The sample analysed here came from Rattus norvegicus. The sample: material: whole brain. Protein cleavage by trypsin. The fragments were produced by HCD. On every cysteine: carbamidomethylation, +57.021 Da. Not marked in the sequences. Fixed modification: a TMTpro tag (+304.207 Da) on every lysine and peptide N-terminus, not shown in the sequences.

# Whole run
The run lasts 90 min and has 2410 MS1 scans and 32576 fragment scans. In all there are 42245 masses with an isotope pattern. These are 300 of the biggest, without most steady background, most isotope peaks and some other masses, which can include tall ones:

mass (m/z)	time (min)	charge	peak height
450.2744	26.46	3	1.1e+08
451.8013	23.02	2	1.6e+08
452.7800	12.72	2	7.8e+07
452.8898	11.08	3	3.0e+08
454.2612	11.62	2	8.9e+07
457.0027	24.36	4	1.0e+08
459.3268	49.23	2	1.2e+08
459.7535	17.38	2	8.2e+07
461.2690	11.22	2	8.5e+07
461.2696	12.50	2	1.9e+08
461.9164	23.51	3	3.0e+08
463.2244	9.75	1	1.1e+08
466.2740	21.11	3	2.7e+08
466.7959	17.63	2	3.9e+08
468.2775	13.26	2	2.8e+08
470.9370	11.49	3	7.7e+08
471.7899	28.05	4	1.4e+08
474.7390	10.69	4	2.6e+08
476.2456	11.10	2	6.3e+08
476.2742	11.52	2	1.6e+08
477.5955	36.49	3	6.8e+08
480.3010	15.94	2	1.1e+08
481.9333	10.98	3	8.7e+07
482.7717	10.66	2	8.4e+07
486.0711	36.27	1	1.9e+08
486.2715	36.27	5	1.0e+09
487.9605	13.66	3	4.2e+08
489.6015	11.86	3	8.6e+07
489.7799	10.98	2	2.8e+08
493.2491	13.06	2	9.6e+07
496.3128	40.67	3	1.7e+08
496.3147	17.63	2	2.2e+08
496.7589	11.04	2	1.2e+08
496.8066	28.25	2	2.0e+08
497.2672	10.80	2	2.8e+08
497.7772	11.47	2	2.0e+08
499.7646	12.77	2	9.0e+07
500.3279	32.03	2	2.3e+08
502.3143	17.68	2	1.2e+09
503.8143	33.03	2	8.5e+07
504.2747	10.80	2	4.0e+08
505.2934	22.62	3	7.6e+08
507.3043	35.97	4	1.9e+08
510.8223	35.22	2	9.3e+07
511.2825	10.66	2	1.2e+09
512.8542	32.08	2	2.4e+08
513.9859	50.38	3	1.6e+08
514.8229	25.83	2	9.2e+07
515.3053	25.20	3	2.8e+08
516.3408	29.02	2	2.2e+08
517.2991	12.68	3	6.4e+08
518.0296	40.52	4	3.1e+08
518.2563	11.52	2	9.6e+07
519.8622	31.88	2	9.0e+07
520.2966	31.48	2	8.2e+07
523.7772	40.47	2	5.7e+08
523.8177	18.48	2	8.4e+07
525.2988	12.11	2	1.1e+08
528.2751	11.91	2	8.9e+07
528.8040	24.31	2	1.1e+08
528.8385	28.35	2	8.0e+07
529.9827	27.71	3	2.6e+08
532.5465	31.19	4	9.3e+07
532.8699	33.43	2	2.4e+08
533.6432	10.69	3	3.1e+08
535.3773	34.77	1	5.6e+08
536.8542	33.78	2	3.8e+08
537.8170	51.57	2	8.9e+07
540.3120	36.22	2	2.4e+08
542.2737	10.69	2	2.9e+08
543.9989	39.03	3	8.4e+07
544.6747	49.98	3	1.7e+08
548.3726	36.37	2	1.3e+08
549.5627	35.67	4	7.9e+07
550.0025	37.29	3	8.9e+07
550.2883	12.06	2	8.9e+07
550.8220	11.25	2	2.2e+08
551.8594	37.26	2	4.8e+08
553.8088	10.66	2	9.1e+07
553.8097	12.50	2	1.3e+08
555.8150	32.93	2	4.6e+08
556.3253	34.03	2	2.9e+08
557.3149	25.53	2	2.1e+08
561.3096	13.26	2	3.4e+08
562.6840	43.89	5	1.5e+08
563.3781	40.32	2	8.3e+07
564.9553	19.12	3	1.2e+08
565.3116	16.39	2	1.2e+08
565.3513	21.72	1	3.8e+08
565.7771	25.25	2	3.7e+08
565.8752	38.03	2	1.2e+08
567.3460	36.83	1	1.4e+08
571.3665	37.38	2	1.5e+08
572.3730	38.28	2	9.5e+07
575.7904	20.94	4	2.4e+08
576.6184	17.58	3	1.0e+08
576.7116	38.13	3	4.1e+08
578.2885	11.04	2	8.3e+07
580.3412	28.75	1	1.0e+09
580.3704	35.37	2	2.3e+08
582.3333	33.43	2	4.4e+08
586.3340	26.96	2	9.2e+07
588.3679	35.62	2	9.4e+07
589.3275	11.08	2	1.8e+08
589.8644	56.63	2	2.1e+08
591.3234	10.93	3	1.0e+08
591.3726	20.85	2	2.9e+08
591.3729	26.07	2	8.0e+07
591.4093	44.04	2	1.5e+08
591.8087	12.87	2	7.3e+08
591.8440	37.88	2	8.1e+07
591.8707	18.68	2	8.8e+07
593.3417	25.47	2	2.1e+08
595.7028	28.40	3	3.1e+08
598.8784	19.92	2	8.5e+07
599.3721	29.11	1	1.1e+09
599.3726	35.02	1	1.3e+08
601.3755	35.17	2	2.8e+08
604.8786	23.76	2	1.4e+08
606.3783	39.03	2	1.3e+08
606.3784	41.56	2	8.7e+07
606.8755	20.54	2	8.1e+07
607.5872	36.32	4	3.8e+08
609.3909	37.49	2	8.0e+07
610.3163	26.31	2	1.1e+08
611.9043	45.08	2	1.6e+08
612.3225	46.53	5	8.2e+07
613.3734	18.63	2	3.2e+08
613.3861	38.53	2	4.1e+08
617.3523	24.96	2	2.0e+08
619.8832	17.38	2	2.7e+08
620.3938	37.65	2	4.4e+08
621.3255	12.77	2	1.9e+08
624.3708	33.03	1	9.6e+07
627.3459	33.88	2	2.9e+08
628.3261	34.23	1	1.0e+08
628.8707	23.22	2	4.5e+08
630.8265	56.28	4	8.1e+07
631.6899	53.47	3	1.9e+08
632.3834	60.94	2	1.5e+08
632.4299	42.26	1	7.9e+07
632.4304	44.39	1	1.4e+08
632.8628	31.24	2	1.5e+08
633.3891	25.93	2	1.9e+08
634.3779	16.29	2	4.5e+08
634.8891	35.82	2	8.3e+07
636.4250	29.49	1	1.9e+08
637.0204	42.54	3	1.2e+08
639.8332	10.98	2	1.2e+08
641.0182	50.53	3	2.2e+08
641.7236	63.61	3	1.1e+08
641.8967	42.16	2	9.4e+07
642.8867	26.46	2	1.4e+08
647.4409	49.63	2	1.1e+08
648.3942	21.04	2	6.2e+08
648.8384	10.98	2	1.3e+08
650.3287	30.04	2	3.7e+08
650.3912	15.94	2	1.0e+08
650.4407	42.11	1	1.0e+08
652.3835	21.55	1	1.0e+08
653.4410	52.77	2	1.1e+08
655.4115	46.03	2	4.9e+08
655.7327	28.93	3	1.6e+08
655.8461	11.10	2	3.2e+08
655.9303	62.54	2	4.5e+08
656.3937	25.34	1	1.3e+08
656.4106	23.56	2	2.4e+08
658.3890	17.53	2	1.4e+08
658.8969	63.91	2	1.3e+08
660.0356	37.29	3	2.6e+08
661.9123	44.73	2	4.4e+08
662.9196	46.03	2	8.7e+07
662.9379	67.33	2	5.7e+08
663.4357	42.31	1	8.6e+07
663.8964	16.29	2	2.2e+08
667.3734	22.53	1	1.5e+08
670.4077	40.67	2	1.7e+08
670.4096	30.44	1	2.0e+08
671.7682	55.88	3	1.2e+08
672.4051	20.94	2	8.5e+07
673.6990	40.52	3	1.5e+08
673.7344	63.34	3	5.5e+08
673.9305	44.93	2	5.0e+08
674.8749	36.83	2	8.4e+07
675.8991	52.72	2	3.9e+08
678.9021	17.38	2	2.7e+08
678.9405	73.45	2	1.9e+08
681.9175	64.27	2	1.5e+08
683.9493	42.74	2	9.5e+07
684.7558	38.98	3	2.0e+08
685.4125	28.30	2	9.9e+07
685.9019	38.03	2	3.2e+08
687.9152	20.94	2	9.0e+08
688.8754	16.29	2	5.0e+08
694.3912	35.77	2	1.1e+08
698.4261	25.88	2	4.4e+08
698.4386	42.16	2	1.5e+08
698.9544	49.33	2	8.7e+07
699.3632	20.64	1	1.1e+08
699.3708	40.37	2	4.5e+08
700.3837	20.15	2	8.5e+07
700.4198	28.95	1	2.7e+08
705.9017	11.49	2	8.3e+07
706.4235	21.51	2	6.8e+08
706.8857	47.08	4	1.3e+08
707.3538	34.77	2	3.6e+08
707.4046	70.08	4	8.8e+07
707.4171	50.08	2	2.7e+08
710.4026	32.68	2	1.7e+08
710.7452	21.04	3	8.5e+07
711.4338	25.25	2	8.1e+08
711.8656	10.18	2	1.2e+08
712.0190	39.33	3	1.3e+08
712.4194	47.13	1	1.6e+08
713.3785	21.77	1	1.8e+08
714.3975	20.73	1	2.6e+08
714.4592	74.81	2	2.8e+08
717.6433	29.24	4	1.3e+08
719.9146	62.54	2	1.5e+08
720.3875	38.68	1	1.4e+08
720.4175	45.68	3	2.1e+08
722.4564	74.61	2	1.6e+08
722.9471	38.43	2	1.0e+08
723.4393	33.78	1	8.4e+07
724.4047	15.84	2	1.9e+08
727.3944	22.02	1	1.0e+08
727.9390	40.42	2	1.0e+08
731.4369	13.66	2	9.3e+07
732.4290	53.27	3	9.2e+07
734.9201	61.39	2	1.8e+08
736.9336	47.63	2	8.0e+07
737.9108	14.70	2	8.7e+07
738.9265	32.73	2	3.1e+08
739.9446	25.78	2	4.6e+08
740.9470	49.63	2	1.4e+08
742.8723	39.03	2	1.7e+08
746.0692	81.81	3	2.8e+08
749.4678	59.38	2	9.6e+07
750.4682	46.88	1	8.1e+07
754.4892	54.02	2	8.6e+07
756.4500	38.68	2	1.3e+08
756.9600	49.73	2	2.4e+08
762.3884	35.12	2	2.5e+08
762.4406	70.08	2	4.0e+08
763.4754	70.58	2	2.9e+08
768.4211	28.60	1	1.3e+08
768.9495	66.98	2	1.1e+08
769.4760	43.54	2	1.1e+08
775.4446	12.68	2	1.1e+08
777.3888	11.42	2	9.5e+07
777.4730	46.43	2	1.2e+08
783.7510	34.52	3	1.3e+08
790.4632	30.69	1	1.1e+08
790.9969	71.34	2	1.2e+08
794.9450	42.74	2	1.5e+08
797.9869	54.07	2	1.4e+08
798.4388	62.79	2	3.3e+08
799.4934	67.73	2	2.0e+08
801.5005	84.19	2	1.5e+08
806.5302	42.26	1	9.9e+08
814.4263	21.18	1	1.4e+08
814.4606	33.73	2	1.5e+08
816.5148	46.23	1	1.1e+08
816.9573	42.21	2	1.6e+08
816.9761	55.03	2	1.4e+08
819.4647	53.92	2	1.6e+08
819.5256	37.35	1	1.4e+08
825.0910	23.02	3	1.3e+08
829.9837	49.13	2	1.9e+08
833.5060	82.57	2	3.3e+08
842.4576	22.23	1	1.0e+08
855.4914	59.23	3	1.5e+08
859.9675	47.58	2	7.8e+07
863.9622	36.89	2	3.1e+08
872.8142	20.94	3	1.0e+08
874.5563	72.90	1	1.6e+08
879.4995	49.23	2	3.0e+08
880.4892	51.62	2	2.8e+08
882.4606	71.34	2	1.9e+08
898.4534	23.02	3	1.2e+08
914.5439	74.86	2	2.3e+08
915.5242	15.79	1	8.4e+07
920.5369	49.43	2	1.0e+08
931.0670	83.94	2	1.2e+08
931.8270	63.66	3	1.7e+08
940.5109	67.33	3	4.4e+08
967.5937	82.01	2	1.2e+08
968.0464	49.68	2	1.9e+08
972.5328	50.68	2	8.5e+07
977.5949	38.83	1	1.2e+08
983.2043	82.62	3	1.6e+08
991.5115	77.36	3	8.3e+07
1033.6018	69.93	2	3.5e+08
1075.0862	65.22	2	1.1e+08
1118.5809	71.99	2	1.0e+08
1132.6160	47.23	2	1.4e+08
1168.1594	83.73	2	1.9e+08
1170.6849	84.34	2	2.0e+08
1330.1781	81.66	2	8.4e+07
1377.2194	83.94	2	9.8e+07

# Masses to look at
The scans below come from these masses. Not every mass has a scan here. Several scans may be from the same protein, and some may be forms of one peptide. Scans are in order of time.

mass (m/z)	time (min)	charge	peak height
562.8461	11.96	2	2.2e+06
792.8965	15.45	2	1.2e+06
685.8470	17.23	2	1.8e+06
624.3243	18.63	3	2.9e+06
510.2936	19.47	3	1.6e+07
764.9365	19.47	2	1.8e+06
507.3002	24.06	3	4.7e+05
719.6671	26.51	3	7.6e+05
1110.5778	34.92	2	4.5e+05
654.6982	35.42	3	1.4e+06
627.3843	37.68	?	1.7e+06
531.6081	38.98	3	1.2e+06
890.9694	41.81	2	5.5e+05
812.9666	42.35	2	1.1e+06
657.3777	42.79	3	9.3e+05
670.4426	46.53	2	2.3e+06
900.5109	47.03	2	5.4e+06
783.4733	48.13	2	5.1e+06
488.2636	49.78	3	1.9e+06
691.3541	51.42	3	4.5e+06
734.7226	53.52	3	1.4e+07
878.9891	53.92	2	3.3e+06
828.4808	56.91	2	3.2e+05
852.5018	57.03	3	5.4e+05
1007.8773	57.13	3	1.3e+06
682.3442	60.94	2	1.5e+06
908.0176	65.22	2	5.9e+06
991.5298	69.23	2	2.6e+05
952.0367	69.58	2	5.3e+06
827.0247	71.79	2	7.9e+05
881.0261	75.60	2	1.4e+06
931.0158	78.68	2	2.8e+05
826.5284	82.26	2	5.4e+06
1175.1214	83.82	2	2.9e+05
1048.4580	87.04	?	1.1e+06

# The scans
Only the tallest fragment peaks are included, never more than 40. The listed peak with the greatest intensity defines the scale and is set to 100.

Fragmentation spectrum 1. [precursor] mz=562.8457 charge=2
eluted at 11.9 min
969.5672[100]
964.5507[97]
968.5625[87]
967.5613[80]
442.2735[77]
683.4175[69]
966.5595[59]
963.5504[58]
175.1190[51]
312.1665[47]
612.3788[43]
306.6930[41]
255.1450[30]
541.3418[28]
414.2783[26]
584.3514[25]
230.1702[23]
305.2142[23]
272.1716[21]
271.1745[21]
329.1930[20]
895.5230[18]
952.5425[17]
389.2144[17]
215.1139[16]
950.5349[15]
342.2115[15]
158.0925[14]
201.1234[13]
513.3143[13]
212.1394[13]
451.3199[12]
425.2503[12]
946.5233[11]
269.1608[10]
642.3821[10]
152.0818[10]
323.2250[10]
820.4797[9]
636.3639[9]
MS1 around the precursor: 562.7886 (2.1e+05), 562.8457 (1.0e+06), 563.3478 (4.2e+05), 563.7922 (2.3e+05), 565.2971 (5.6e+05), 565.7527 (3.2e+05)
Assignment: HVAAIGPR (99%)
Ion assignments: 158.0925 (y1-17), 175.1190 (y1), 255.1450 (y2-17), 272.1716 (y2), 305.2142 (intact tag), 312.1665 (y3-17), 329.1930 (y3), 342.2115 (b4^2), 414.2783 (a1), 425.2503 (y4-17), 442.2735 (b1), 513.3143 (y5), 541.3418 (b2), 584.3514 (y6), 612.3788 (b3), 683.4175 (b4)

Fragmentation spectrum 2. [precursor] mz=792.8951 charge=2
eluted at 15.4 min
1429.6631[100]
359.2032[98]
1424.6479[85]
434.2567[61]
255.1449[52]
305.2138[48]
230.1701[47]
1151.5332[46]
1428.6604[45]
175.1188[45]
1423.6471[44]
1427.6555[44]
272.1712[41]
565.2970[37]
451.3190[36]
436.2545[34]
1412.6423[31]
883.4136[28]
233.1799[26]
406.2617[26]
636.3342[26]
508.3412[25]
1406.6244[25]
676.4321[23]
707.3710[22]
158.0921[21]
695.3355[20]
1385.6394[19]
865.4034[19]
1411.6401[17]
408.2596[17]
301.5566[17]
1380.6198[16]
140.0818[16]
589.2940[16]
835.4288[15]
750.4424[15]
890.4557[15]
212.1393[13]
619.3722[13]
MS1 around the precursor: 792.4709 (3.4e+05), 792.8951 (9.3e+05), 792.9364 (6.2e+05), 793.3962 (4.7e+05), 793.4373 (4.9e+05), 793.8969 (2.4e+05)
Assignment: ETCSTLTESPR (99%)
Ion assignments: 158.0921 (y1-17), 175.1188 (y1), 255.1449 (y2-17), 272.1712 (y2), 305.2138 (intact tag), 359.2032 (y3), 406.2617 (a1), 434.2567 (b1), 589.2940 (y5), 695.3355 (b3), 865.4034 (b5-18), 883.4136 (b5), 890.4557 (y8), 1151.5332 (y10)
Another precursor seems to contribute: MEAAQNQGK (2+, m/z 792.94): 451.3190 (y1), 508.3412 (y2), 565.2970 (b2), 636.3342 (b3), 707.3710 (b4), 750.4424 (y4), 835.4288 (b5)

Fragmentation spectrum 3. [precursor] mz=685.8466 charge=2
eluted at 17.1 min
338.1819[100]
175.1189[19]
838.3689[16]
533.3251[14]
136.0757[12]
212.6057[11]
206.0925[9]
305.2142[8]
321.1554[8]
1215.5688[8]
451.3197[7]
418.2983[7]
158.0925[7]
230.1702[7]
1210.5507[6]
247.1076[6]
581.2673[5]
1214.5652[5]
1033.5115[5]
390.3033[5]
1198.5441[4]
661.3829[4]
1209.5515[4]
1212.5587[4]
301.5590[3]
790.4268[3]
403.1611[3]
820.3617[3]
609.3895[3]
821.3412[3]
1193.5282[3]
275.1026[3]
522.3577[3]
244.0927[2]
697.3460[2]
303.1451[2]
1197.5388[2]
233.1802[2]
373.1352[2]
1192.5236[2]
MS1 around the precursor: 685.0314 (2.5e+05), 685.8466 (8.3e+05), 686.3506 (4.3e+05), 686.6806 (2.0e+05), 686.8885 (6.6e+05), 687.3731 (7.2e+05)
Assignment: LDQEQDYR (99%)
Ion assignments: 136.0757 (imm Y), 158.0925 (y1-17), 175.1189 (y1), 244.0927 (internal DQ), 305.2142 (intact tag), 321.1554 (y2-17), 338.1819 (y2), 373.1352 (internal DQE), 390.3033 (a1), 418.2983 (b1), 533.3251 (b2), 581.2673 (y4), 661.3829 (b3), 790.4268 (b4), 820.3617 (y6-18), 821.3412 (y6-17), 838.3689 (y6), 1033.5115 (b6)

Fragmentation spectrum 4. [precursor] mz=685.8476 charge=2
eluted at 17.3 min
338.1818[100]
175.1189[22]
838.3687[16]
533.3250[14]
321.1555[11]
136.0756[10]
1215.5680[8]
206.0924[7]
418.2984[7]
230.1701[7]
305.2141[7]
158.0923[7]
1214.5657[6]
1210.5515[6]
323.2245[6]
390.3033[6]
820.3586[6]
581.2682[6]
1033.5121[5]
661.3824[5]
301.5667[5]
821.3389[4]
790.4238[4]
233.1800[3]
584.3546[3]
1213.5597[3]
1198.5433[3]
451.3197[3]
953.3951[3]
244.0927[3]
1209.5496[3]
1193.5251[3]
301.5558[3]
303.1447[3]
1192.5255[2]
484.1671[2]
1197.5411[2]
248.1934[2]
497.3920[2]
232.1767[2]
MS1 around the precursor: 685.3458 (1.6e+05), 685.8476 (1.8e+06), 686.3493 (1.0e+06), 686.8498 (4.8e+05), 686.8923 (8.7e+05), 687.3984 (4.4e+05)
The same precursor as scan 3 and at about the same time. Recurring here: scan 3's b2, b3, b4, b6, y1, y2, y4 and y6.
Assignment: LDQEQDYR (99%)
Ion assignments: 136.0756 (imm Y), 158.0923 (y1-17), 175.1189 (y1), 244.0927 (internal DQ), 305.2141 (intact tag), 321.1555 (y2-17), 338.1818 (y2), 390.3033 (a1), 418.2984 (b1), 533.3250 (b2), 581.2682 (y4), 661.3824 (b3), 790.4238 (b4), 820.3586 (y6-18), 821.3389 (y6-17), 838.3687 (y6), 953.3951 (y7), 1033.5121 (b6)

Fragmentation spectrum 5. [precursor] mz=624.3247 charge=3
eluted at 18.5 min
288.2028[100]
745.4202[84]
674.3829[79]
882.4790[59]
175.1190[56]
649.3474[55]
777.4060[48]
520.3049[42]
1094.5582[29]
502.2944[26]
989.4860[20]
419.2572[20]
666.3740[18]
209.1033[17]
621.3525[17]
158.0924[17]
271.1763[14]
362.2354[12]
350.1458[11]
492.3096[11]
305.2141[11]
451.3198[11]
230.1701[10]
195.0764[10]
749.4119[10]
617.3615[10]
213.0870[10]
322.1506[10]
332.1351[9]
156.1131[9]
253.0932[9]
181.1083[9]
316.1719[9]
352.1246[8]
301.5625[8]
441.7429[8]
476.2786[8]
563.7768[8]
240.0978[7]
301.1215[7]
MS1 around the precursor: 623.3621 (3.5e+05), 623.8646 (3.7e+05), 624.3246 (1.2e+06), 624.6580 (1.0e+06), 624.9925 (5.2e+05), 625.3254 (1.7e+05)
Assignment: GGTEQPDHAGSLELR (99%)
Ion assignments: 158.0924 (y1-17), 175.1190 (y1), 181.1083 (internal HA-28), 209.1033 (internal HA), 213.0870 (internal PD), 253.0932 (internal DH), 271.1763 (y2-17), 288.2028 (y2), 305.2141 (intact tag), 350.1458 (internal PDH), 362.2354 (b1), 419.2572 (b2), 441.7429 (y8^2), 492.3096 (a3), 502.2944 (b3-18), 520.3049 (b3), 563.7768 (b8^2), 617.3615 (y5), 621.3525 (a4), 649.3474 (b4), 674.3829 (y6), 745.4202 (y7), 749.4119 (a5), 777.4060 (b5), 882.4790 (y8), 989.4860 (b7), 1094.5582 (y10)

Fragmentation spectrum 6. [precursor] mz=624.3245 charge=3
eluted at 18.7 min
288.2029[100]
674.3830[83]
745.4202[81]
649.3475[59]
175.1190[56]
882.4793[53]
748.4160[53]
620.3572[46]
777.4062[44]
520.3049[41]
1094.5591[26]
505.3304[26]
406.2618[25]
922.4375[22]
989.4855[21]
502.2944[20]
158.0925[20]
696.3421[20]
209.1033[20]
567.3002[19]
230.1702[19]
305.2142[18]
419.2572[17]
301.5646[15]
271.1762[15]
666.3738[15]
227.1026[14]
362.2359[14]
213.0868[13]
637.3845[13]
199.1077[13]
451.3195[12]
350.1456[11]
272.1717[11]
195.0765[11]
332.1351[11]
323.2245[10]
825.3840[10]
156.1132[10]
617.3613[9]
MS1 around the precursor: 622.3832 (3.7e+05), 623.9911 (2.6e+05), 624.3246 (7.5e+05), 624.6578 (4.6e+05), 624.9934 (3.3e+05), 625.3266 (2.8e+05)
Same precursor as scan 5 and at about the same time. Recurring here: that scan's b7, y1, y2, y5, y6, y7, y8 and y10.
Assignment: GGTEQPDHAGSLELR (99%)
Ion assignments: 158.0925 (y1-17), 175.1190 (y1), 209.1033 (internal HA), 213.0868 (internal PD), 271.1762 (y2-17), 288.2029 (y2), 305.2142 (intact tag), 350.1456 (internal PDH), 362.2359 (b1), 419.2572 (b2), 502.2944 (b3-18), 520.3049 (b3), 617.3613 (y5), 649.3475 (b4), 674.3830 (y6), 745.4202 (y7), 777.4062 (b5), 882.4793 (y8), 989.4855 (b7), 1094.5591 (y10)

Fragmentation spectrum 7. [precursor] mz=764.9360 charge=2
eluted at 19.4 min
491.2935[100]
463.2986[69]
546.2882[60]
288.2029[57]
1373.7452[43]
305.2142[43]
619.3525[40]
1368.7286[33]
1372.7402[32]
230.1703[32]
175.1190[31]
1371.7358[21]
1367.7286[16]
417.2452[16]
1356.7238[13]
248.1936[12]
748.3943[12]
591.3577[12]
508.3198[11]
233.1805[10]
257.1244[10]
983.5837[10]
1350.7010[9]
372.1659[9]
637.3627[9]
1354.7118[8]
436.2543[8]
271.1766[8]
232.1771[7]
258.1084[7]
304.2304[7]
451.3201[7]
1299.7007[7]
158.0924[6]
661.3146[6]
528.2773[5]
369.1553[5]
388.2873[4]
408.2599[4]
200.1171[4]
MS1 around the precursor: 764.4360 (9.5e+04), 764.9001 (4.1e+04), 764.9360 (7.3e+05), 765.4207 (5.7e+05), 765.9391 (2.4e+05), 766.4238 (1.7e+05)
Assignment: MKDEELR (99%)
Ion assignments: 158.0924 (y1-17), 175.1190 (y1), 271.1766 (y2-17), 288.2029 (y2), 305.2142 (intact tag), 408.2599 (a1), 417.2452 (y3), 436.2543 (b1), 528.2773 (y4-18), 546.2882 (y4), 661.3146 (y5), 983.5837 (b3)

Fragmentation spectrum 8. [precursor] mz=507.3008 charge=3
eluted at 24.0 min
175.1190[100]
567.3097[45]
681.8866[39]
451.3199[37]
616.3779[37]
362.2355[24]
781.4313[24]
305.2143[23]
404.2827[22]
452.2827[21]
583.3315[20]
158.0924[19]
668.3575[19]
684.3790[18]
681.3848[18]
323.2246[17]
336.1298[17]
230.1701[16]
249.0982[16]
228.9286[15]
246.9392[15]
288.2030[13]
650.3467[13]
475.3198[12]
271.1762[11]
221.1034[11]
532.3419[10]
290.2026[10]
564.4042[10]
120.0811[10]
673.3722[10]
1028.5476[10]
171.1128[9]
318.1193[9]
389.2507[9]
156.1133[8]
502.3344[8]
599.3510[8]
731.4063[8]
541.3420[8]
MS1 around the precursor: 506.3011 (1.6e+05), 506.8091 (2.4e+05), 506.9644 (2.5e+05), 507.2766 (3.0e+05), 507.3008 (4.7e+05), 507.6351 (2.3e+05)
Assignment: GLGTRDNTLIR (99%)
Ion assignments: 158.0924 (y1-17), 175.1190 (y1), 271.1762 (y2-17), 288.2030 (y2), 305.2143 (intact tag), 362.2355 (b1), 475.3198 (b2), 502.3344 (y4), 532.3419 (b3), 599.3510 (y5-17), 616.3779 (y5), 731.4063 (y6), 1028.5476 (y9-17)

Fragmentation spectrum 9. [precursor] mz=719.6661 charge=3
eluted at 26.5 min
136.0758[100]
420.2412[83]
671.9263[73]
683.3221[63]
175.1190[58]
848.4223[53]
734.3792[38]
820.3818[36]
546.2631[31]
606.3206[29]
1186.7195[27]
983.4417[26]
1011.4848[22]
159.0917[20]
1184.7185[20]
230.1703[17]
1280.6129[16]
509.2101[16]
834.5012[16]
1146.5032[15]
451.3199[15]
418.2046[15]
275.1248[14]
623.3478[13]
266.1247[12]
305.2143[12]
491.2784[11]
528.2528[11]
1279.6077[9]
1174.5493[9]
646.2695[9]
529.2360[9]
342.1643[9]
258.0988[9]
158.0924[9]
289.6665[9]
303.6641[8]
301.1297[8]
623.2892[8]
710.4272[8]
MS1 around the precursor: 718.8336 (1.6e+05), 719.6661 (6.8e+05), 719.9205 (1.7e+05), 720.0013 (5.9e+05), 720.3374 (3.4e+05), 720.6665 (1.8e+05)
Assignment: DWQNYYYHHQQDR (99%)
Ion assignments: 136.0758 (imm Y), 158.0924 (y1-17), 159.0917 (imm W), 175.1190 (y1), 266.1247 (internal HQ), 275.1248 (internal HH), 301.1297 (internal YH), 305.2143 (intact tag), 342.1643 (y5^2), 418.2046 (y3), 420.2412 (b1), 509.2101 (internal HQQD), 528.2528 (y4-18), 529.2360 (y4-17), 546.2631 (y4), 606.3206 (b2), 683.3221 (y5), 734.3792 (b3), 820.3818 (y6), 848.4223 (b4), 983.4417 (y7), 1011.4848 (b5), 1146.5032 (y8), 1174.5493 (b6)

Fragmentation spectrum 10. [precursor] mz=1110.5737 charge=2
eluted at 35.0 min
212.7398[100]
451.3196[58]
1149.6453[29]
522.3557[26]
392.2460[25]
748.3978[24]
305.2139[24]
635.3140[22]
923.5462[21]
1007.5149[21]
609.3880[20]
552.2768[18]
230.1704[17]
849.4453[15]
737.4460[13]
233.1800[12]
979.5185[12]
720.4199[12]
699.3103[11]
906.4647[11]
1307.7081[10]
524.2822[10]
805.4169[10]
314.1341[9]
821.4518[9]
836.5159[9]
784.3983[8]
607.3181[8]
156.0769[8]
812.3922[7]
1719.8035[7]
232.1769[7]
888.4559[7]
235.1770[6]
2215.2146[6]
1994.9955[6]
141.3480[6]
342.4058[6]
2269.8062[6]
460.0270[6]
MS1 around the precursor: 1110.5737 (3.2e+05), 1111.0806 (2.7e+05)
Assignment: SCM[Oxidation]LTGTPESVQSAK (99%)
Ion assignments: 305.2139 (intact tag), 314.1341 (internal PES), 392.2460 (b1), 451.3196 (y1), 522.3557 (y2), 524.2822 (a2), 552.2768 (b2), 609.3880 (y3), 635.3140 (b3-64), 699.3103 (b3), 720.4199 (y4-17), 737.4460 (y4), 748.3978 (b4-64), 784.3983 (a4), 812.3922 (b4), 836.5159 (y5), 849.4453 (b5-64), 906.4647 (b6-64), 923.5462 (y6), 1007.5149 (b7-64), 1149.6453 (y8), 1307.7081 (y10)

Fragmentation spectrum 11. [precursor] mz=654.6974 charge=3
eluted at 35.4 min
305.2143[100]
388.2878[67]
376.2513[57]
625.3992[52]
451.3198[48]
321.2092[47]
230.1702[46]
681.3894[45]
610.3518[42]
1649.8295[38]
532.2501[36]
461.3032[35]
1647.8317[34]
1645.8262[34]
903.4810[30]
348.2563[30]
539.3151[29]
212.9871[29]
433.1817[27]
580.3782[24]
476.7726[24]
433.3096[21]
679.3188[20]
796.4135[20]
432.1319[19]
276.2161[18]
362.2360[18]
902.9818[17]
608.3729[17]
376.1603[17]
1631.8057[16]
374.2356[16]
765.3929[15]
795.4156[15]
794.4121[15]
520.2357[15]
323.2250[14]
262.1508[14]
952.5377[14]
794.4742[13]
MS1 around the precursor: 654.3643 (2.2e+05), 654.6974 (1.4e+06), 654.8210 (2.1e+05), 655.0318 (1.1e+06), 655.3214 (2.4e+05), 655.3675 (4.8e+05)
Assignment: AYAALTDEESRK (99%)
Ion assignments: 305.2143 (intact tag), 348.2563 (a1), 376.2513 (b1), 433.3096 (y1-18), 451.3198 (y1), 476.7726 (y5^2), 539.3151 (b2), 610.3518 (b3), 681.3894 (b4), 794.4742 (b5), 952.5377 (y5)

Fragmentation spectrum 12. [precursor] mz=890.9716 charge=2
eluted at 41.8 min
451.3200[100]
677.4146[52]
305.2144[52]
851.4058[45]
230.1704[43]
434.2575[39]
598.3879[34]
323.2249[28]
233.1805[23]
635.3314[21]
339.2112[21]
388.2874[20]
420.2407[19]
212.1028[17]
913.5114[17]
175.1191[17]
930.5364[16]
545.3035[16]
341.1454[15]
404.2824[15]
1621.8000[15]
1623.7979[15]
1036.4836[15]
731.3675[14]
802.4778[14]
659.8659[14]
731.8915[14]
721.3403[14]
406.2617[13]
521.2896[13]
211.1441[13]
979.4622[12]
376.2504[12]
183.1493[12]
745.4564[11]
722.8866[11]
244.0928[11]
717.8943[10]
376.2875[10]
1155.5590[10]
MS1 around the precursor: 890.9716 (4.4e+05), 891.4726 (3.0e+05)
Assignment: ESNTDQGFFK (99%)
Ion assignments: 244.0928 (internal DQ), 305.2144 (intact tag), 406.2617 (a1), 434.2575 (b1), 451.3200 (y1), 521.2896 (b2), 598.3879 (y2), 635.3314 (b3), 745.4564 (y3), 802.4778 (y4), 851.4058 (b5), 913.5114 (y5-17), 930.5364 (y5), 979.4622 (b6), 1036.4836 (b7)

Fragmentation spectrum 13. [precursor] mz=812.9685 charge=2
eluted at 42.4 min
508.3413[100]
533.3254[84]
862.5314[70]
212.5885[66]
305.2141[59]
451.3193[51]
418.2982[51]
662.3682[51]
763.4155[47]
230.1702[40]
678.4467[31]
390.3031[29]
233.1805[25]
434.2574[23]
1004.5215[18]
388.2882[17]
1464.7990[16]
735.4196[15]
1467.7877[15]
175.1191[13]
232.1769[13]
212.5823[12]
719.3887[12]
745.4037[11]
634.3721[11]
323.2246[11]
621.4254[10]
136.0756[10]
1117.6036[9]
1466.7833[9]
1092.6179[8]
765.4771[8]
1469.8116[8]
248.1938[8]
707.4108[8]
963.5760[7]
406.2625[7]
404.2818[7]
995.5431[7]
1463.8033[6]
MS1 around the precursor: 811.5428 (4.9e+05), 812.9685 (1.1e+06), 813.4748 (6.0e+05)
Assignment: LDETPSGIGK (90%)
Ion assignments: 305.2141 (intact tag), 390.3031 (a1), 418.2982 (b1), 451.3193 (y1), 508.3413 (y2), 533.3254 (b2), 621.4254 (y3), 634.3721 (a3), 662.3682 (b3), 678.4467 (y4), 735.4196 (a4), 745.4037 (b4-18), 763.4155 (b4), 765.4771 (y5), 862.5314 (y6), 963.5760 (y7), 1004.5215 (b7), 1092.6179 (y8), 1117.6036 (b8)

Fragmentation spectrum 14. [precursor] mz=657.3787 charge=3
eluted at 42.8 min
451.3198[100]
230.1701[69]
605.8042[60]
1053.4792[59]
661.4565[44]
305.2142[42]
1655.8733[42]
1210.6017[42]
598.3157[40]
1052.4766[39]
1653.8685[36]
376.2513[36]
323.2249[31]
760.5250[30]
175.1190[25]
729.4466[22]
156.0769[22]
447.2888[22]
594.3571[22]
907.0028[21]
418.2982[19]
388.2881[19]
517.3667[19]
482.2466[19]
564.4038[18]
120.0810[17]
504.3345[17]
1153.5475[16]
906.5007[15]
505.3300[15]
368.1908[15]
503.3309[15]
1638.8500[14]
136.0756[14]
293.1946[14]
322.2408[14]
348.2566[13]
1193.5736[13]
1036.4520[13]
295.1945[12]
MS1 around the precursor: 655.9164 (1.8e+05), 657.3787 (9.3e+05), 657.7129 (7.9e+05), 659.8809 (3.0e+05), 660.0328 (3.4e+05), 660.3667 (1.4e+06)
Assignment: AAFERESDVPLK (99%)
Ion assignments: 120.0810 (imm F), 305.2142 (intact tag), 348.2566 (a1), 376.2513 (b1), 447.2888 (b2), 451.3198 (y1), 564.4038 (y2), 594.3571 (b3), 605.8042 (b8^2), 661.4565 (y3), 760.5250 (y4), 1193.5736 (b8-17), 1210.6017 (b8)

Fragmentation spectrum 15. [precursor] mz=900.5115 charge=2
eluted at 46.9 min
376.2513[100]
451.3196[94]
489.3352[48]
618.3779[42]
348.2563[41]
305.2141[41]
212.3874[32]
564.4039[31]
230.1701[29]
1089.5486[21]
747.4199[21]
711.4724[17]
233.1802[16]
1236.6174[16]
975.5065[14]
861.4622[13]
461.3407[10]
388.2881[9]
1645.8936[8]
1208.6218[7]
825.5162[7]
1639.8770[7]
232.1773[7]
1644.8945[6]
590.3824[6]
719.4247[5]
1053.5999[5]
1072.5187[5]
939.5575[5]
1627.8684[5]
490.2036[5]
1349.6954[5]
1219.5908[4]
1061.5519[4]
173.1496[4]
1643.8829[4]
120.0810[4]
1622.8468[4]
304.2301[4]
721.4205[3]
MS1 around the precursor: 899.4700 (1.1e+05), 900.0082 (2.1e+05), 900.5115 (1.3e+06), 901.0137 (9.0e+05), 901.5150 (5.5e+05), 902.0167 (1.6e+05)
Assignment: AIEENNNFIK (99%)
Ion assignments: 120.0810 (imm F), 305.2141 (intact tag), 348.2563 (a1), 376.2513 (b1), 451.3196 (y1), 461.3407 (a2), 489.3352 (b2), 490.2036 (internal NNNF), 564.4039 (y2), 590.3824 (a3), 618.3779 (b3), 711.4724 (y3), 719.4247 (a4), 747.4199 (b4), 825.5162 (y4), 861.4622 (b5), 939.5575 (y5), 975.5065 (b6), 1053.5999 (y6), 1061.5519 (a7), 1072.5187 (b7-17), 1089.5486 (b7), 1208.6218 (a8), 1219.5908 (b8-17), 1236.6174 (b8), 1349.6954 (b9)

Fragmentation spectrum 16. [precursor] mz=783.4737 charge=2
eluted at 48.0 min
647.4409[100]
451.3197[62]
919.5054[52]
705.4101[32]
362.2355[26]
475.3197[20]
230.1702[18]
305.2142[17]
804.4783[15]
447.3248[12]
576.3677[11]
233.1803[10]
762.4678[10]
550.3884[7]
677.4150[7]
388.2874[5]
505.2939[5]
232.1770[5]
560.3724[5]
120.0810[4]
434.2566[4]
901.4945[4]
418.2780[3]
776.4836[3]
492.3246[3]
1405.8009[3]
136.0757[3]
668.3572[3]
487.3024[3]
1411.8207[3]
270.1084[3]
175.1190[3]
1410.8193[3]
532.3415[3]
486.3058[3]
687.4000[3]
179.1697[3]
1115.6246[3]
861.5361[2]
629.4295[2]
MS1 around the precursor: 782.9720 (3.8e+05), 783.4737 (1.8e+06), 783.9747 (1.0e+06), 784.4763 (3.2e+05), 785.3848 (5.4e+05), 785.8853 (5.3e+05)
Assignment: GLTEVDPVK (99%)
Ion assignments: 305.2142 (intact tag), 362.2355 (b1), 447.3248 (a2), 451.3197 (y1), 475.3197 (b2), 550.3884 (y2), 576.3677 (b3), 629.4295 (y3-18), 647.4409 (y3), 677.4150 (a4), 687.4000 (b4-18), 705.4101 (b4), 762.4678 (y4), 776.4836 (a5), 804.4783 (b5), 861.5361 (y5), 901.4945 (b6-18), 919.5054 (b6), 1115.6246 (b8)

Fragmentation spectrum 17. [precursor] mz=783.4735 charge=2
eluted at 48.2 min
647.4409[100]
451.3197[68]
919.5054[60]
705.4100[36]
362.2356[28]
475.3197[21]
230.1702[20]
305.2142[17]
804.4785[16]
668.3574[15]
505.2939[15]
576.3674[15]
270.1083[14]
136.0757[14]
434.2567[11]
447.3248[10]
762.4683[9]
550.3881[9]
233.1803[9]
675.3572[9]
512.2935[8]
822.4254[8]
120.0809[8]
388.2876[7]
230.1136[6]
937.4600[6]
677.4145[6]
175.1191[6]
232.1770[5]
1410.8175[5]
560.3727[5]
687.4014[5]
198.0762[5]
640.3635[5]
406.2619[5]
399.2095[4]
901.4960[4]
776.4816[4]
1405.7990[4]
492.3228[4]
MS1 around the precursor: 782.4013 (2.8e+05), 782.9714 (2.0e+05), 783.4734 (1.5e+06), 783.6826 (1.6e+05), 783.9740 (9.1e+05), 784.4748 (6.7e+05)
Same precursor as scan 16 and at about the same time. Shared peaks include scan 16's b3, b4, b5, b6, y1, y2, y3 and y4.
Assignment: GLTEVDPVK (99%)
Ion assignments: 305.2142 (intact tag), 362.2356 (b1), 447.3248 (a2), 451.3197 (y1), 475.3197 (b2), 550.3881 (y2), 576.3674 (b3), 647.4409 (y3), 677.4145 (a4), 687.4014 (b4-18), 705.4100 (b4), 762.4683 (y4), 776.4816 (a5), 804.4785 (b5), 901.4960 (b6-18), 919.5054 (b6)

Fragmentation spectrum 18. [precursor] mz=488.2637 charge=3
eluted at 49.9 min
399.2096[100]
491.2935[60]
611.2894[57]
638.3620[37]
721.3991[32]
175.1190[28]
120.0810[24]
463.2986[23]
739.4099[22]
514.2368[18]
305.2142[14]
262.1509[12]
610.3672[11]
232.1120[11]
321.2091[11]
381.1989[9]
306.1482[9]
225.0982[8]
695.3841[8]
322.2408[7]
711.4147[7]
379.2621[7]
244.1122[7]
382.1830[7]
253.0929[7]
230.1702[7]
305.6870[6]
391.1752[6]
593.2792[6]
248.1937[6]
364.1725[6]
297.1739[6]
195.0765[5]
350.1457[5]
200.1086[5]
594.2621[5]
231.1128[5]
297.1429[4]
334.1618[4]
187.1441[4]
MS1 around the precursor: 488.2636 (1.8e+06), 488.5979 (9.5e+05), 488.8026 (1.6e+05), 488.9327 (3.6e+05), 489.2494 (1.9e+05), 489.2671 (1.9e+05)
Assignment: WFTIPDHSR (99%)
Ion assignments: 120.0810 (imm F), 175.1190 (y1), 200.1086 (y3^2), 225.0982 (internal HS), 253.0929 (internal DH), 262.1509 (y2), 297.1429 (y5-18^2), 305.2142 (intact tag), 306.1482 (y5^2), 350.1457 (internal PDH), 381.1989 (y3-18), 382.1830 (y3-17), 399.2096 (y3), 463.2986 (a1), 491.2935 (b1), 514.2368 (y4), 593.2792 (y5-18), 594.2621 (y5-17), 610.3672 (a2), 611.2894 (y5), 638.3620 (b2), 711.4147 (a3), 721.3991 (b3-18), 739.4099 (b3)

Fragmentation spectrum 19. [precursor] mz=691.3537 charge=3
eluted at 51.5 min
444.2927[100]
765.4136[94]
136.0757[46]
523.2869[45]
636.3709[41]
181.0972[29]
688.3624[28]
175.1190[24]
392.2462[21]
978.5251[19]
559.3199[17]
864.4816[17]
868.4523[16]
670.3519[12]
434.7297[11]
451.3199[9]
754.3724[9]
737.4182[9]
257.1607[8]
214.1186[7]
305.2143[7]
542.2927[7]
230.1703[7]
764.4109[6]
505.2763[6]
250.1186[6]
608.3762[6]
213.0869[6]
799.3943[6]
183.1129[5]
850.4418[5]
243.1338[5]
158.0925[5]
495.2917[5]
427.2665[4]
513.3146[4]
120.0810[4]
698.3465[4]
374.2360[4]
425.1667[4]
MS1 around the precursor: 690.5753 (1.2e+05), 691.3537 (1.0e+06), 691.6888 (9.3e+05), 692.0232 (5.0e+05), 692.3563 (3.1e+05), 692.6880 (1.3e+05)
Assignment: SMLEVNYPM[Oxidation]ENGIVR (99%)
Ion assignments: 136.0757 (imm Y), 158.0925 (y1-17), 175.1190 (y1), 214.1186 (internal VN), 243.1338 (internal LE), 257.1607 (y2-17), 305.2143 (intact tag), 392.2462 (b1), 427.2665 (y4-17), 444.2927 (y4), 495.2917 (a2), 505.2763 (b2-18), 523.2869 (b2), 608.3762 (a3), 636.3709 (b3), 670.3519 (y6-17), 737.4182 (a4), 765.4136 (b4), 864.4816 (b5), 978.5251 (b6)

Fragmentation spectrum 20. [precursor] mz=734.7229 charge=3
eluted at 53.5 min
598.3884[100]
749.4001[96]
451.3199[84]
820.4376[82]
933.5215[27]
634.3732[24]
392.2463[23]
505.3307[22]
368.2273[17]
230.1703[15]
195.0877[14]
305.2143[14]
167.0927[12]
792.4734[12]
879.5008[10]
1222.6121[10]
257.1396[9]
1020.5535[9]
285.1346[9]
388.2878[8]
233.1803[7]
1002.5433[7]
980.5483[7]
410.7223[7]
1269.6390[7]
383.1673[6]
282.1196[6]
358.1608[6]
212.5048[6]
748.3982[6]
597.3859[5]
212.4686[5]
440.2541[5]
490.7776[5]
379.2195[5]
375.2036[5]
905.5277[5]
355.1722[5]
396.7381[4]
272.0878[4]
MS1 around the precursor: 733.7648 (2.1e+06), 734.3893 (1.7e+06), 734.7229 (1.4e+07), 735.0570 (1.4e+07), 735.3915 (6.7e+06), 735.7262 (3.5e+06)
Assignment: SLEDALSSDTSGHFK (99%)
Ion assignments: 167.0927 (internal GH-28), 195.0877 (internal GH), 257.1396 (internal HF-28), 282.1196 (internal SGH), 285.1346 (internal HF), 305.2143 (intact tag), 358.1608 (internal LED), 368.2273 (y3^2), 383.1673 (internal TSGH), 392.2463 (b1), 396.7381 (y4^2), 440.2541 (y5^2), 451.3199 (y1), 490.7776 (y6^2), 505.3307 (b2), 598.3884 (y2), 634.3732 (b3), 749.4001 (b4), 792.4734 (y4), 820.4376 (b5), 879.5008 (y5), 905.5277 (a6), 933.5215 (b6), 980.5483 (y6), 1002.5433 (b7-18), 1020.5535 (b7), 1222.6121 (b9), 1269.6390 (y9)

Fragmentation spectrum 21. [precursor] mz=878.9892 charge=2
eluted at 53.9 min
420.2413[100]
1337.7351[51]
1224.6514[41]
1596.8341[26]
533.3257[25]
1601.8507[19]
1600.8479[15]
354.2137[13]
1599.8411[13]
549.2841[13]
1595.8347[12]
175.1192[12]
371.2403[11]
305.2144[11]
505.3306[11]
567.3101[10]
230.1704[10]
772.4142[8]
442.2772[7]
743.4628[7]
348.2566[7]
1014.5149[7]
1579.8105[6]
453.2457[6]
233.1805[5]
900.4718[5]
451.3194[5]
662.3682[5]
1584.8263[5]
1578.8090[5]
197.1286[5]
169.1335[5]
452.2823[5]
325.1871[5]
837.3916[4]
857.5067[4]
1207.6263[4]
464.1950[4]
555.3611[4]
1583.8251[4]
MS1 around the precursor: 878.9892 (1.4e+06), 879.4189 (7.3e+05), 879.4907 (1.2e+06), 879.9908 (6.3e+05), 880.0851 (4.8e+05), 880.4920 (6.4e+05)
Assignment: DIPLNQGCLAPVR (99%)
Ion assignments: 169.1335 (internal PV-28), 175.1192 (y1), 197.1286 (internal PV), 305.2144 (intact tag), 325.1871 (internal PLN), 354.2137 (y3-17), 371.2403 (y3), 420.2413 (b1), 442.2772 (y4), 453.2457 (internal PLNQ), 505.3306 (a2), 533.3257 (b2), 555.3611 (y5), 743.4628 (b4), 772.4142 (y7), 857.5067 (b5), 900.4718 (y8), 1014.5149 (y9), 1207.6263 (y11-17), 1224.6514 (y11), 1337.7351 (y12)

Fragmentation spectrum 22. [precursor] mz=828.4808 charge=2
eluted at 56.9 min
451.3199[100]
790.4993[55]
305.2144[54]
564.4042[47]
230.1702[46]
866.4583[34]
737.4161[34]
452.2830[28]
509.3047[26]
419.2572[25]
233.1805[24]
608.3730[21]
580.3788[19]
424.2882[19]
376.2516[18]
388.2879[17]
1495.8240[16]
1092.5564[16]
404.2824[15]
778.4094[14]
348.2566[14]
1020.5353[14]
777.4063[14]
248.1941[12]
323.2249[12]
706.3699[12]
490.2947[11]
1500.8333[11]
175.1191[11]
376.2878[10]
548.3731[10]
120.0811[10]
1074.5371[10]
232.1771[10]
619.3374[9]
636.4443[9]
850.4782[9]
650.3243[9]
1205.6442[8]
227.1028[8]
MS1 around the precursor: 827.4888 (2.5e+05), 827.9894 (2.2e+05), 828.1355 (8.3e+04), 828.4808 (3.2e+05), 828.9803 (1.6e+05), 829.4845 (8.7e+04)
Assignment: FGVEEPELK (99%)
Ion assignments: 120.0811 (imm F), 227.1028 (internal EP), 305.2144 (intact tag), 424.2882 (a1), 451.3199 (y1), 452.2830 (b1), 509.3047 (b2), 564.4042 (y2), 580.3788 (a3), 608.3730 (b3), 737.4161 (b4), 790.4993 (y4), 866.4583 (b5), 1074.5371 (b7-18), 1092.5564 (b7), 1205.6442 (b8)

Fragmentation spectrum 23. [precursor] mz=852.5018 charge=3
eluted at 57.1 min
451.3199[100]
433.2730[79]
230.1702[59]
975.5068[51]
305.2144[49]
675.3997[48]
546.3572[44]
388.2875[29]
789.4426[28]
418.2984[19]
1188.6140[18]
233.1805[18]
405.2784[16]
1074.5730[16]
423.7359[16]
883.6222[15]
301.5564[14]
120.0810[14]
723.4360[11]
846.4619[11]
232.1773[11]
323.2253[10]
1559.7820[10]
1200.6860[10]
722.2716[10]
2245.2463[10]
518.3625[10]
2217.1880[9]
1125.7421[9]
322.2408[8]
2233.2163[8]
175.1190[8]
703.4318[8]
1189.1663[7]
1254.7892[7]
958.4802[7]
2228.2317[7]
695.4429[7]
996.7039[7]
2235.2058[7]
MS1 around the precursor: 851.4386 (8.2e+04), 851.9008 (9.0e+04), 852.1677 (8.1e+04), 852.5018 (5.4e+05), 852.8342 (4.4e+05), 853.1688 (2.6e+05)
Assignment: QLENGEVNIEELKK (99%)
Ion assignments: 305.2144 (intact tag), 405.2784 (a1), 433.2730 (b1), 451.3199 (y1), 518.3625 (a2), 546.3572 (b2), 675.3997 (b3), 789.4426 (b4), 846.4619 (b5), 883.6222 (y2), 958.4802 (b6-17), 975.5068 (b6), 996.7039 (y3), 1074.5730 (b7), 1125.7421 (y4), 1188.6140 (b8), 1254.7892 (y5), 1559.7820 (b11)

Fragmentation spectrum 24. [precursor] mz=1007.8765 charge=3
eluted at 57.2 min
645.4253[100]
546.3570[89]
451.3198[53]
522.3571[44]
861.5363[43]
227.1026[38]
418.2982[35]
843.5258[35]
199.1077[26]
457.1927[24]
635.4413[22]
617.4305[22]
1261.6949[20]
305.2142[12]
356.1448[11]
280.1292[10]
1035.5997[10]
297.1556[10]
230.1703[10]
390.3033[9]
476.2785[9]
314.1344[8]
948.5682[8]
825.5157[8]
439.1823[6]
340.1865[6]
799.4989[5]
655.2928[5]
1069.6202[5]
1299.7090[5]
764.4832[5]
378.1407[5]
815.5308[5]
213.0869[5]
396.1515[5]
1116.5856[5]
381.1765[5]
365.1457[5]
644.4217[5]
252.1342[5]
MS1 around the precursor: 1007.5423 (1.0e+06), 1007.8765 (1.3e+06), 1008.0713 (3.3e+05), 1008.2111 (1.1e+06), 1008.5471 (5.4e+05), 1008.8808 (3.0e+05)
Assignment: LQVPTPEEM[Oxidation]SNLTPESSPELAK (90%)
Ion assignments: 199.1077 (internal PT), 227.1026 (internal PE), 305.2142 (intact tag), 314.1344 (internal PES), 340.1865 (internal PEL), 356.1448 (internal PEE), 390.3033 (a1), 418.2982 (b1), 451.3198 (y1), 457.1927 (internal TPEE), 522.3571 (y2), 546.3570 (b2), 617.4305 (a3), 635.4413 (y3), 645.4253 (b3), 764.4832 (y4), 815.5308 (a5), 825.5157 (b5-18), 843.5258 (b5), 861.5363 (y5), 948.5682 (y6), 1035.5997 (y7), 1069.6202 (b7), 1261.6949 (y9)

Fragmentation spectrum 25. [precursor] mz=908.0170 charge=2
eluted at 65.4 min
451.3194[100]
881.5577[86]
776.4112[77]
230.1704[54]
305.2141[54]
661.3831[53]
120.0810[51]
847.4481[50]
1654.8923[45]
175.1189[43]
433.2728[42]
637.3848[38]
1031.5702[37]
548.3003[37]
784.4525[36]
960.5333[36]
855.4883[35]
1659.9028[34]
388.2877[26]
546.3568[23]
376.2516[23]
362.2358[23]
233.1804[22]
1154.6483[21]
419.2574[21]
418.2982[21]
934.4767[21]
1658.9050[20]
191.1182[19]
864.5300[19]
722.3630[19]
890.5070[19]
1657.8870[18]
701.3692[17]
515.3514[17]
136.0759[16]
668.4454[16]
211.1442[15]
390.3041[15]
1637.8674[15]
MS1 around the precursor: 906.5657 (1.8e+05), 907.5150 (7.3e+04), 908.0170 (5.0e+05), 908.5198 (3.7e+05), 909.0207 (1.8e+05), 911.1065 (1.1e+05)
Assignment: GALDDAIAFGEK (90%)
Ion assignments: 120.0810 (imm F), 305.2141 (intact tag), 362.2358 (b1), 433.2728 (b2), 451.3194 (y1), 546.3568 (b3), 637.3848 (y3), 661.3831 (b4), 776.4112 (b5), 784.4525 (y4), 847.4481 (b6), 855.4883 (y5), 960.5333 (b7), 1031.5702 (b8), 1154.6483 (y8)

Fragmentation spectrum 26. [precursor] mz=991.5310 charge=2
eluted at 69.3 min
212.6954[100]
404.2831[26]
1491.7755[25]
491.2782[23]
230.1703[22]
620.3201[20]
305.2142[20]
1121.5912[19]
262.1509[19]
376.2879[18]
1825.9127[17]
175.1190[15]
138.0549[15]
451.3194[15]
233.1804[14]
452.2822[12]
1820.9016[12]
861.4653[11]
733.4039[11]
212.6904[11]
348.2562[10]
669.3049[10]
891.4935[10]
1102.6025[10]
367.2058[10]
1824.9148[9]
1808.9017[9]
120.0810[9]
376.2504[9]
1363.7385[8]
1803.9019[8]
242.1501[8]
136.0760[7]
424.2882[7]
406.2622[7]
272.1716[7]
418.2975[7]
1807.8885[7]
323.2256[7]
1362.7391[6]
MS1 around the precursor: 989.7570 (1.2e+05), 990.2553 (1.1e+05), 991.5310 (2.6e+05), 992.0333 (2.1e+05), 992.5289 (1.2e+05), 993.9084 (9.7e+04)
Assignment: ADELQLQLFQTESR (99%)
Ion assignments: 120.0810 (imm F), 175.1190 (y1), 262.1509 (y2), 305.2142 (intact tag), 348.2562 (a1), 376.2504 (b1), 491.2782 (b2), 620.3201 (b3), 733.4039 (b4), 861.4653 (b5), 1102.6025 (b7), 1121.5912 (y9), 1491.7755 (y12)

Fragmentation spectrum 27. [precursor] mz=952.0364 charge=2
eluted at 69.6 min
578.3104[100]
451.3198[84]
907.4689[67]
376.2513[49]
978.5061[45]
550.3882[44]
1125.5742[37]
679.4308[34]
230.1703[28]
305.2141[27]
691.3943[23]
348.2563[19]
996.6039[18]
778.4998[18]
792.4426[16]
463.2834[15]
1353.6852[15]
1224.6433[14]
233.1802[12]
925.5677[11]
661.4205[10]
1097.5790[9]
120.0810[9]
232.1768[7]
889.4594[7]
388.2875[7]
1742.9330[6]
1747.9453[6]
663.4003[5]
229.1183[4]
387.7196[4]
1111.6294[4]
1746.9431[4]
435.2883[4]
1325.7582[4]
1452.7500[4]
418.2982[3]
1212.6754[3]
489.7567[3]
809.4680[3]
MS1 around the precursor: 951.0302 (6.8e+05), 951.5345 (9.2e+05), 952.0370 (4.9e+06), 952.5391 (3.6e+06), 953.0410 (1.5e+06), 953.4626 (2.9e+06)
Assignment: ASDLTDAFVEVK (99%)
Ion assignments: 120.0810 (imm F), 229.1183 (internal DL), 305.2141 (intact tag), 348.2563 (a1), 376.2513 (b1), 435.2883 (a2), 451.3198 (y1), 463.2834 (b2), 550.3882 (y2), 578.3104 (b3), 661.4205 (y3-18), 663.4003 (a4), 679.4308 (y3), 691.3943 (b4), 778.4998 (y4), 792.4426 (b5), 889.4594 (b6-18), 907.4689 (b6), 925.5677 (y5), 978.5061 (b7), 996.6039 (y6), 1097.5790 (a8), 1111.6294 (y7), 1125.5742 (b8), 1212.6754 (y8), 1224.6433 (b9), 1325.7582 (y9), 1353.6852 (b10), 1452.7500 (b11)

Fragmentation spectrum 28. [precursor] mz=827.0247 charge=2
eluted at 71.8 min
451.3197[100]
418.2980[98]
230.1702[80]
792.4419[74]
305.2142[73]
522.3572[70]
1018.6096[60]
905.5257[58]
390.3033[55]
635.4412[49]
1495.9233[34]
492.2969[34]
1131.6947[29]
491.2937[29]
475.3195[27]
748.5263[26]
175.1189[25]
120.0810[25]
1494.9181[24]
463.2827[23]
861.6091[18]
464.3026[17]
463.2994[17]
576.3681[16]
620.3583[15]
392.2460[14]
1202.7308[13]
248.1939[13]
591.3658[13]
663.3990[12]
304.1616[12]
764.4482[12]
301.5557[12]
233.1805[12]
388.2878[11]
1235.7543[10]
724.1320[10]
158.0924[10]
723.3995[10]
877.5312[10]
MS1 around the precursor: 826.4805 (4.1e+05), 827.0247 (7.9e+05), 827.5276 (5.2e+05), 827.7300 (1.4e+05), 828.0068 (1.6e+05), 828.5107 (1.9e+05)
Assignment: LGTSELLLAK (99%)
Ion assignments: 305.2142 (intact tag), 390.3033 (a1), 418.2980 (b1), 451.3197 (y1), 475.3195 (b2), 522.3572 (y2), 576.3681 (b3), 635.4412 (y3), 663.3990 (b4), 748.5263 (y4), 764.4482 (a5), 792.4419 (b5), 861.6091 (y5), 877.5312 (a6), 905.5257 (b6), 1018.6096 (b7), 1131.6947 (b8), 1202.7308 (b9), 1235.7543 (y9)

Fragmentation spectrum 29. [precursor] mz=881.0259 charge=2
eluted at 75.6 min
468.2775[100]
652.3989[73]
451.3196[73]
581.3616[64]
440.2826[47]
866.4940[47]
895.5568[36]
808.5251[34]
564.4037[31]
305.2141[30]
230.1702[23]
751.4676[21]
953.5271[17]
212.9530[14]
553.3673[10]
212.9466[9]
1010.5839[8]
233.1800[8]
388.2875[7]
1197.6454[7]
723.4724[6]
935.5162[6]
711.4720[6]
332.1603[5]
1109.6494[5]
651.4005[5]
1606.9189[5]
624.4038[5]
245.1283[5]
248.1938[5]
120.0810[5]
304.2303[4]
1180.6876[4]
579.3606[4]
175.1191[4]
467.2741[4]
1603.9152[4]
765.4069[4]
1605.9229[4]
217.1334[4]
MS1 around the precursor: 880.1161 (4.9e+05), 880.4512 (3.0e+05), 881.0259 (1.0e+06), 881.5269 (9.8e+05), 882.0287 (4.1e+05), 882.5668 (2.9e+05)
Assignment: YLAVDSPFLK (99%)
Ion assignments: 120.0810 (imm F), 217.1334 (internal PF-28), 245.1283 (internal PF), 305.2141 (intact tag), 332.1603 (internal SPF), 440.2826 (a1), 451.3196 (y1), 468.2775 (b1), 553.3673 (a2), 564.4037 (y2), 581.3616 (b2), 624.4038 (a3), 652.3989 (b3), 711.4720 (y3), 723.4724 (a4), 751.4676 (b4), 808.5251 (y4), 866.4940 (b5), 895.5568 (y5), 935.5162 (b6-18), 953.5271 (b6), 1010.5839 (y6), 1109.6494 (y7), 1180.6876 (y8), 1197.6454 (b8)

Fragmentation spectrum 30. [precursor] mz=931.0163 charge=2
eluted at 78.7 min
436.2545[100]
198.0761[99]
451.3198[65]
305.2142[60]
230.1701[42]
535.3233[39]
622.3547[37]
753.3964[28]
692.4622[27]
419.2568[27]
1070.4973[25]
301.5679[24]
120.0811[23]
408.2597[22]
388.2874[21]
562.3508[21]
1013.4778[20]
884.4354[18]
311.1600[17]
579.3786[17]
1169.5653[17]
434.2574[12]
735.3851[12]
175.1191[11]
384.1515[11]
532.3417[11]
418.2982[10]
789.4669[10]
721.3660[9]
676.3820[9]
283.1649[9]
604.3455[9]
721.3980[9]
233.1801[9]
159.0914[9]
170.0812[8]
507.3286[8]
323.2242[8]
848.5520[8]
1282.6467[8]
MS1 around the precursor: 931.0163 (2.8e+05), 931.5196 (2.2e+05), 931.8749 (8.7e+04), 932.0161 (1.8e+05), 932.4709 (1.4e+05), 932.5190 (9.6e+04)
Assignment: MVSMMEGVIQK (99%)
Ion assignments: 305.2142 (intact tag), 408.2597 (a1), 436.2545 (b1), 451.3198 (y1), 507.3286 (a2), 535.3233 (b2), 562.3508 (y2-17), 579.3786 (y2), 604.3455 (b3-18), 622.3547 (b3), 692.4622 (y3), 735.3851 (b4-18), 753.3964 (b4), 848.5520 (y5), 884.4354 (b5), 1013.4778 (b6), 1070.4973 (b7), 1169.5653 (b8), 1282.6467 (b9)

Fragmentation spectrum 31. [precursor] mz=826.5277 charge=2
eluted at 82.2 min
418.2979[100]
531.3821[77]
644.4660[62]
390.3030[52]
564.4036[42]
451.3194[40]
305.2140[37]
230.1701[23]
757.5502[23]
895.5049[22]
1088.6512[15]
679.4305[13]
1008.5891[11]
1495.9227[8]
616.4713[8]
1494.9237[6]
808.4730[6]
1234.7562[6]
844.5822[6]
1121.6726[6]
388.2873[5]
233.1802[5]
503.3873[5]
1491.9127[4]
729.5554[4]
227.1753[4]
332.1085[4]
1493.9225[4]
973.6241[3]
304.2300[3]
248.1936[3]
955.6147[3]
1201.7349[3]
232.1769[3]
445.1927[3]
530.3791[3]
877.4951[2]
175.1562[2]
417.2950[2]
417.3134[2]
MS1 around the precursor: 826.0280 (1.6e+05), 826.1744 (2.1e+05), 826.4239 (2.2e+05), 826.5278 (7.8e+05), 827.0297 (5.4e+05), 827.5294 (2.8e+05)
Assignment: ILLISEDLK (99%)
Ion assignments: 227.1753 (internal LL), 305.2140 (intact tag), 332.1085 (internal SED), 390.3030 (a1), 418.2979 (b1), 445.1927 (internal ISED), 451.3194 (y1), 503.3873 (a2), 531.3821 (b2), 564.4036 (y2), 616.4713 (a3), 644.4660 (b3), 679.4305 (y3), 729.5554 (a4), 757.5502 (b4), 808.4730 (y4), 844.5822 (b5), 877.4951 (y5-18), 895.5049 (y5), 955.6147 (b6-18), 973.6241 (b6), 1008.5891 (y6), 1088.6512 (b7), 1121.6726 (y7), 1201.7349 (b8), 1234.7562 (y8)

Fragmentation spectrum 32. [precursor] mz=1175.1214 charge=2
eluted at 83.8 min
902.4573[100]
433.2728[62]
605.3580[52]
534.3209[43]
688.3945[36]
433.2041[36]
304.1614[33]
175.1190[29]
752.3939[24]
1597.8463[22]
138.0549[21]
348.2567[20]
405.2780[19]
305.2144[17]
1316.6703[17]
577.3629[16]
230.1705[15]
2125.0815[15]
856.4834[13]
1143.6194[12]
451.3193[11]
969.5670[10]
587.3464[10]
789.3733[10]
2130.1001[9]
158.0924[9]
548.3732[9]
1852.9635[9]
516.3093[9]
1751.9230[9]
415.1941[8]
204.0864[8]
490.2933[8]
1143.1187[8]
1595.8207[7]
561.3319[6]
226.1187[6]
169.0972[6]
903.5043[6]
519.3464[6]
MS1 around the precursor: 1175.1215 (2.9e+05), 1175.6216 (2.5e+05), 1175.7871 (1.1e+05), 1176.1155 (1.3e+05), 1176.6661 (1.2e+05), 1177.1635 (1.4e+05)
Assignment: QTAM[Oxidation]PAISVLDLLQDEER (99%)
Ion assignments: 158.0924 (y1-17), 169.0972 (internal PA), 175.1190 (y1), 304.1614 (y2), 305.2144 (intact tag), 405.2780 (a1), 415.1941 (y3-18), 433.2041 (y3), 433.2728 (b1), 516.3093 (b2-18), 534.3209 (b2), 577.3629 (a3), 587.3464 (b3-18), 605.3580 (b3), 688.3945 (b4-64), 752.3939 (b4), 789.3733 (y6), 856.4834 (b6-64), 902.4573 (y7), 969.5670 (b7-64), 1143.1187 (p-64^2), 1143.6194 (p-64^2 13C), 1316.6703 (y11), 1597.8463 (y14), 1751.9230 (y16-64), 1852.9635 (y17-64)

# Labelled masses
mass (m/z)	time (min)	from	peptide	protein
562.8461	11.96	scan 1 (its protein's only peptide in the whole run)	HVAAIGPR	Pi4ka (rests on one peptide)
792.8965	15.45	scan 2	ETCSTLTESPR	Edc4
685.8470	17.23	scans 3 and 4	LDQEQDYR	Afadin (A6KS85)
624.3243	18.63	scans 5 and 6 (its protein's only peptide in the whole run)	GGTEQPDHAGSLELR	Arap1 (rests on one peptide)
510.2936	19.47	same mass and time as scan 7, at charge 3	MKDEELR	Septin5 (or a close relative)
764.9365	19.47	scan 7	MKDEELR	Septin5 (or a close relative)
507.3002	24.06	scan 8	GLGTRDNTLIR	Anxa6
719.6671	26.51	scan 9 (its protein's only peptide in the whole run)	DWQNYYYHHQQDR	Hnrnpul2 (rests on one peptide)
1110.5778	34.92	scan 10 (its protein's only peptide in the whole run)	SCM[Oxidation]LTGTPESVQSAK	Fubp1 (rests on one peptide)
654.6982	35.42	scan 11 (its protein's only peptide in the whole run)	AYAALTDEESRK	Sec63 (rests on one peptide)
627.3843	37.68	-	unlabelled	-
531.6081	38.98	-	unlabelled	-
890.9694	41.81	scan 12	ESNTDQGFFK	Cbx8
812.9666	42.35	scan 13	LDETPSGIGK	Cbx8
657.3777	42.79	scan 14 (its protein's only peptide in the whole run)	AAFERESDVPLK	Mydgf (rests on one peptide)
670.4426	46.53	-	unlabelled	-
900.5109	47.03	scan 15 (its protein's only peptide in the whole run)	AIEENNNFIK	Stmn4 (rests on one peptide)
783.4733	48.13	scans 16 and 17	GLTEVDPVK	Elp1
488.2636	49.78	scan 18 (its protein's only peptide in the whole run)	WFTIPDHSR	Eci1 (rests on one peptide)
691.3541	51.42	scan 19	SMLEVNYPM[Oxidation]ENGIVR	Actr2
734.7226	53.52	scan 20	SLEDALSSDTSGHFK	Anxa6
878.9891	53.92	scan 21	DIPLNQGCLAPVR	Oplah
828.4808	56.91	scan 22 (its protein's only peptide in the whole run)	FGVEEPELK	Pcdhga2 (rests on one peptide)
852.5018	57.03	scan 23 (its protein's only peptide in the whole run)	QLENGEVNIEELKK	Pde1b (rests on one peptide)
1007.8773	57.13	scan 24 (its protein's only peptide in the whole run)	LQVPTPEEM[Oxidation]SNLTPESSPELAK	Brsk2 (rests on one peptide)
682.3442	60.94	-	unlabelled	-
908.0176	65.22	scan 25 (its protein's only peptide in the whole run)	GALDDAIAFGEK	Peak1 (rests on one peptide)
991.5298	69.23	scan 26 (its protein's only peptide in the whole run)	ADELQLQLFQTESR	Card9 (rests on one peptide)
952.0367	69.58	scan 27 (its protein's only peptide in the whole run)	ASDLTDAFVEVK	C2cd5 (rests on one peptide)
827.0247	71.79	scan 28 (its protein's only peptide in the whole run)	LGTSELLLAK	Asap1 (rests on one peptide)
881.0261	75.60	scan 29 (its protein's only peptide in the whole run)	YLAVDSPFLK	Cpt1a (rests on one peptide)
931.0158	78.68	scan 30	MVSMMEGVIQK	Afadin (A6KS85)
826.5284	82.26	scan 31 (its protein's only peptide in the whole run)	ILLISEDLK	Ppid (rests on one peptide)
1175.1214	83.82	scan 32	QTAM[Oxidation]PAISVLDLLQDEER	Afadin (A6KS85)
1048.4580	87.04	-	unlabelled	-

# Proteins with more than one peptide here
- Scans 3, 4, 30 and 32: 3 peptides of Afadin (rCG_29130, A6KS85). These scans cover residues 536-543, 628-638 and 1511-1528 of its 1742 residues.
- Scans 8 and 20: 2 peptides of Annexin A6 (Anxa6, P48037). These scans cover residues 266-276 and 484-498 of its 673 residues.
- Scans 12 and 13: 2 peptides of Chromobox 8 (Cbx8, A6HL67). These scans cover residues 208-217 and 354-363 of its 366 residues.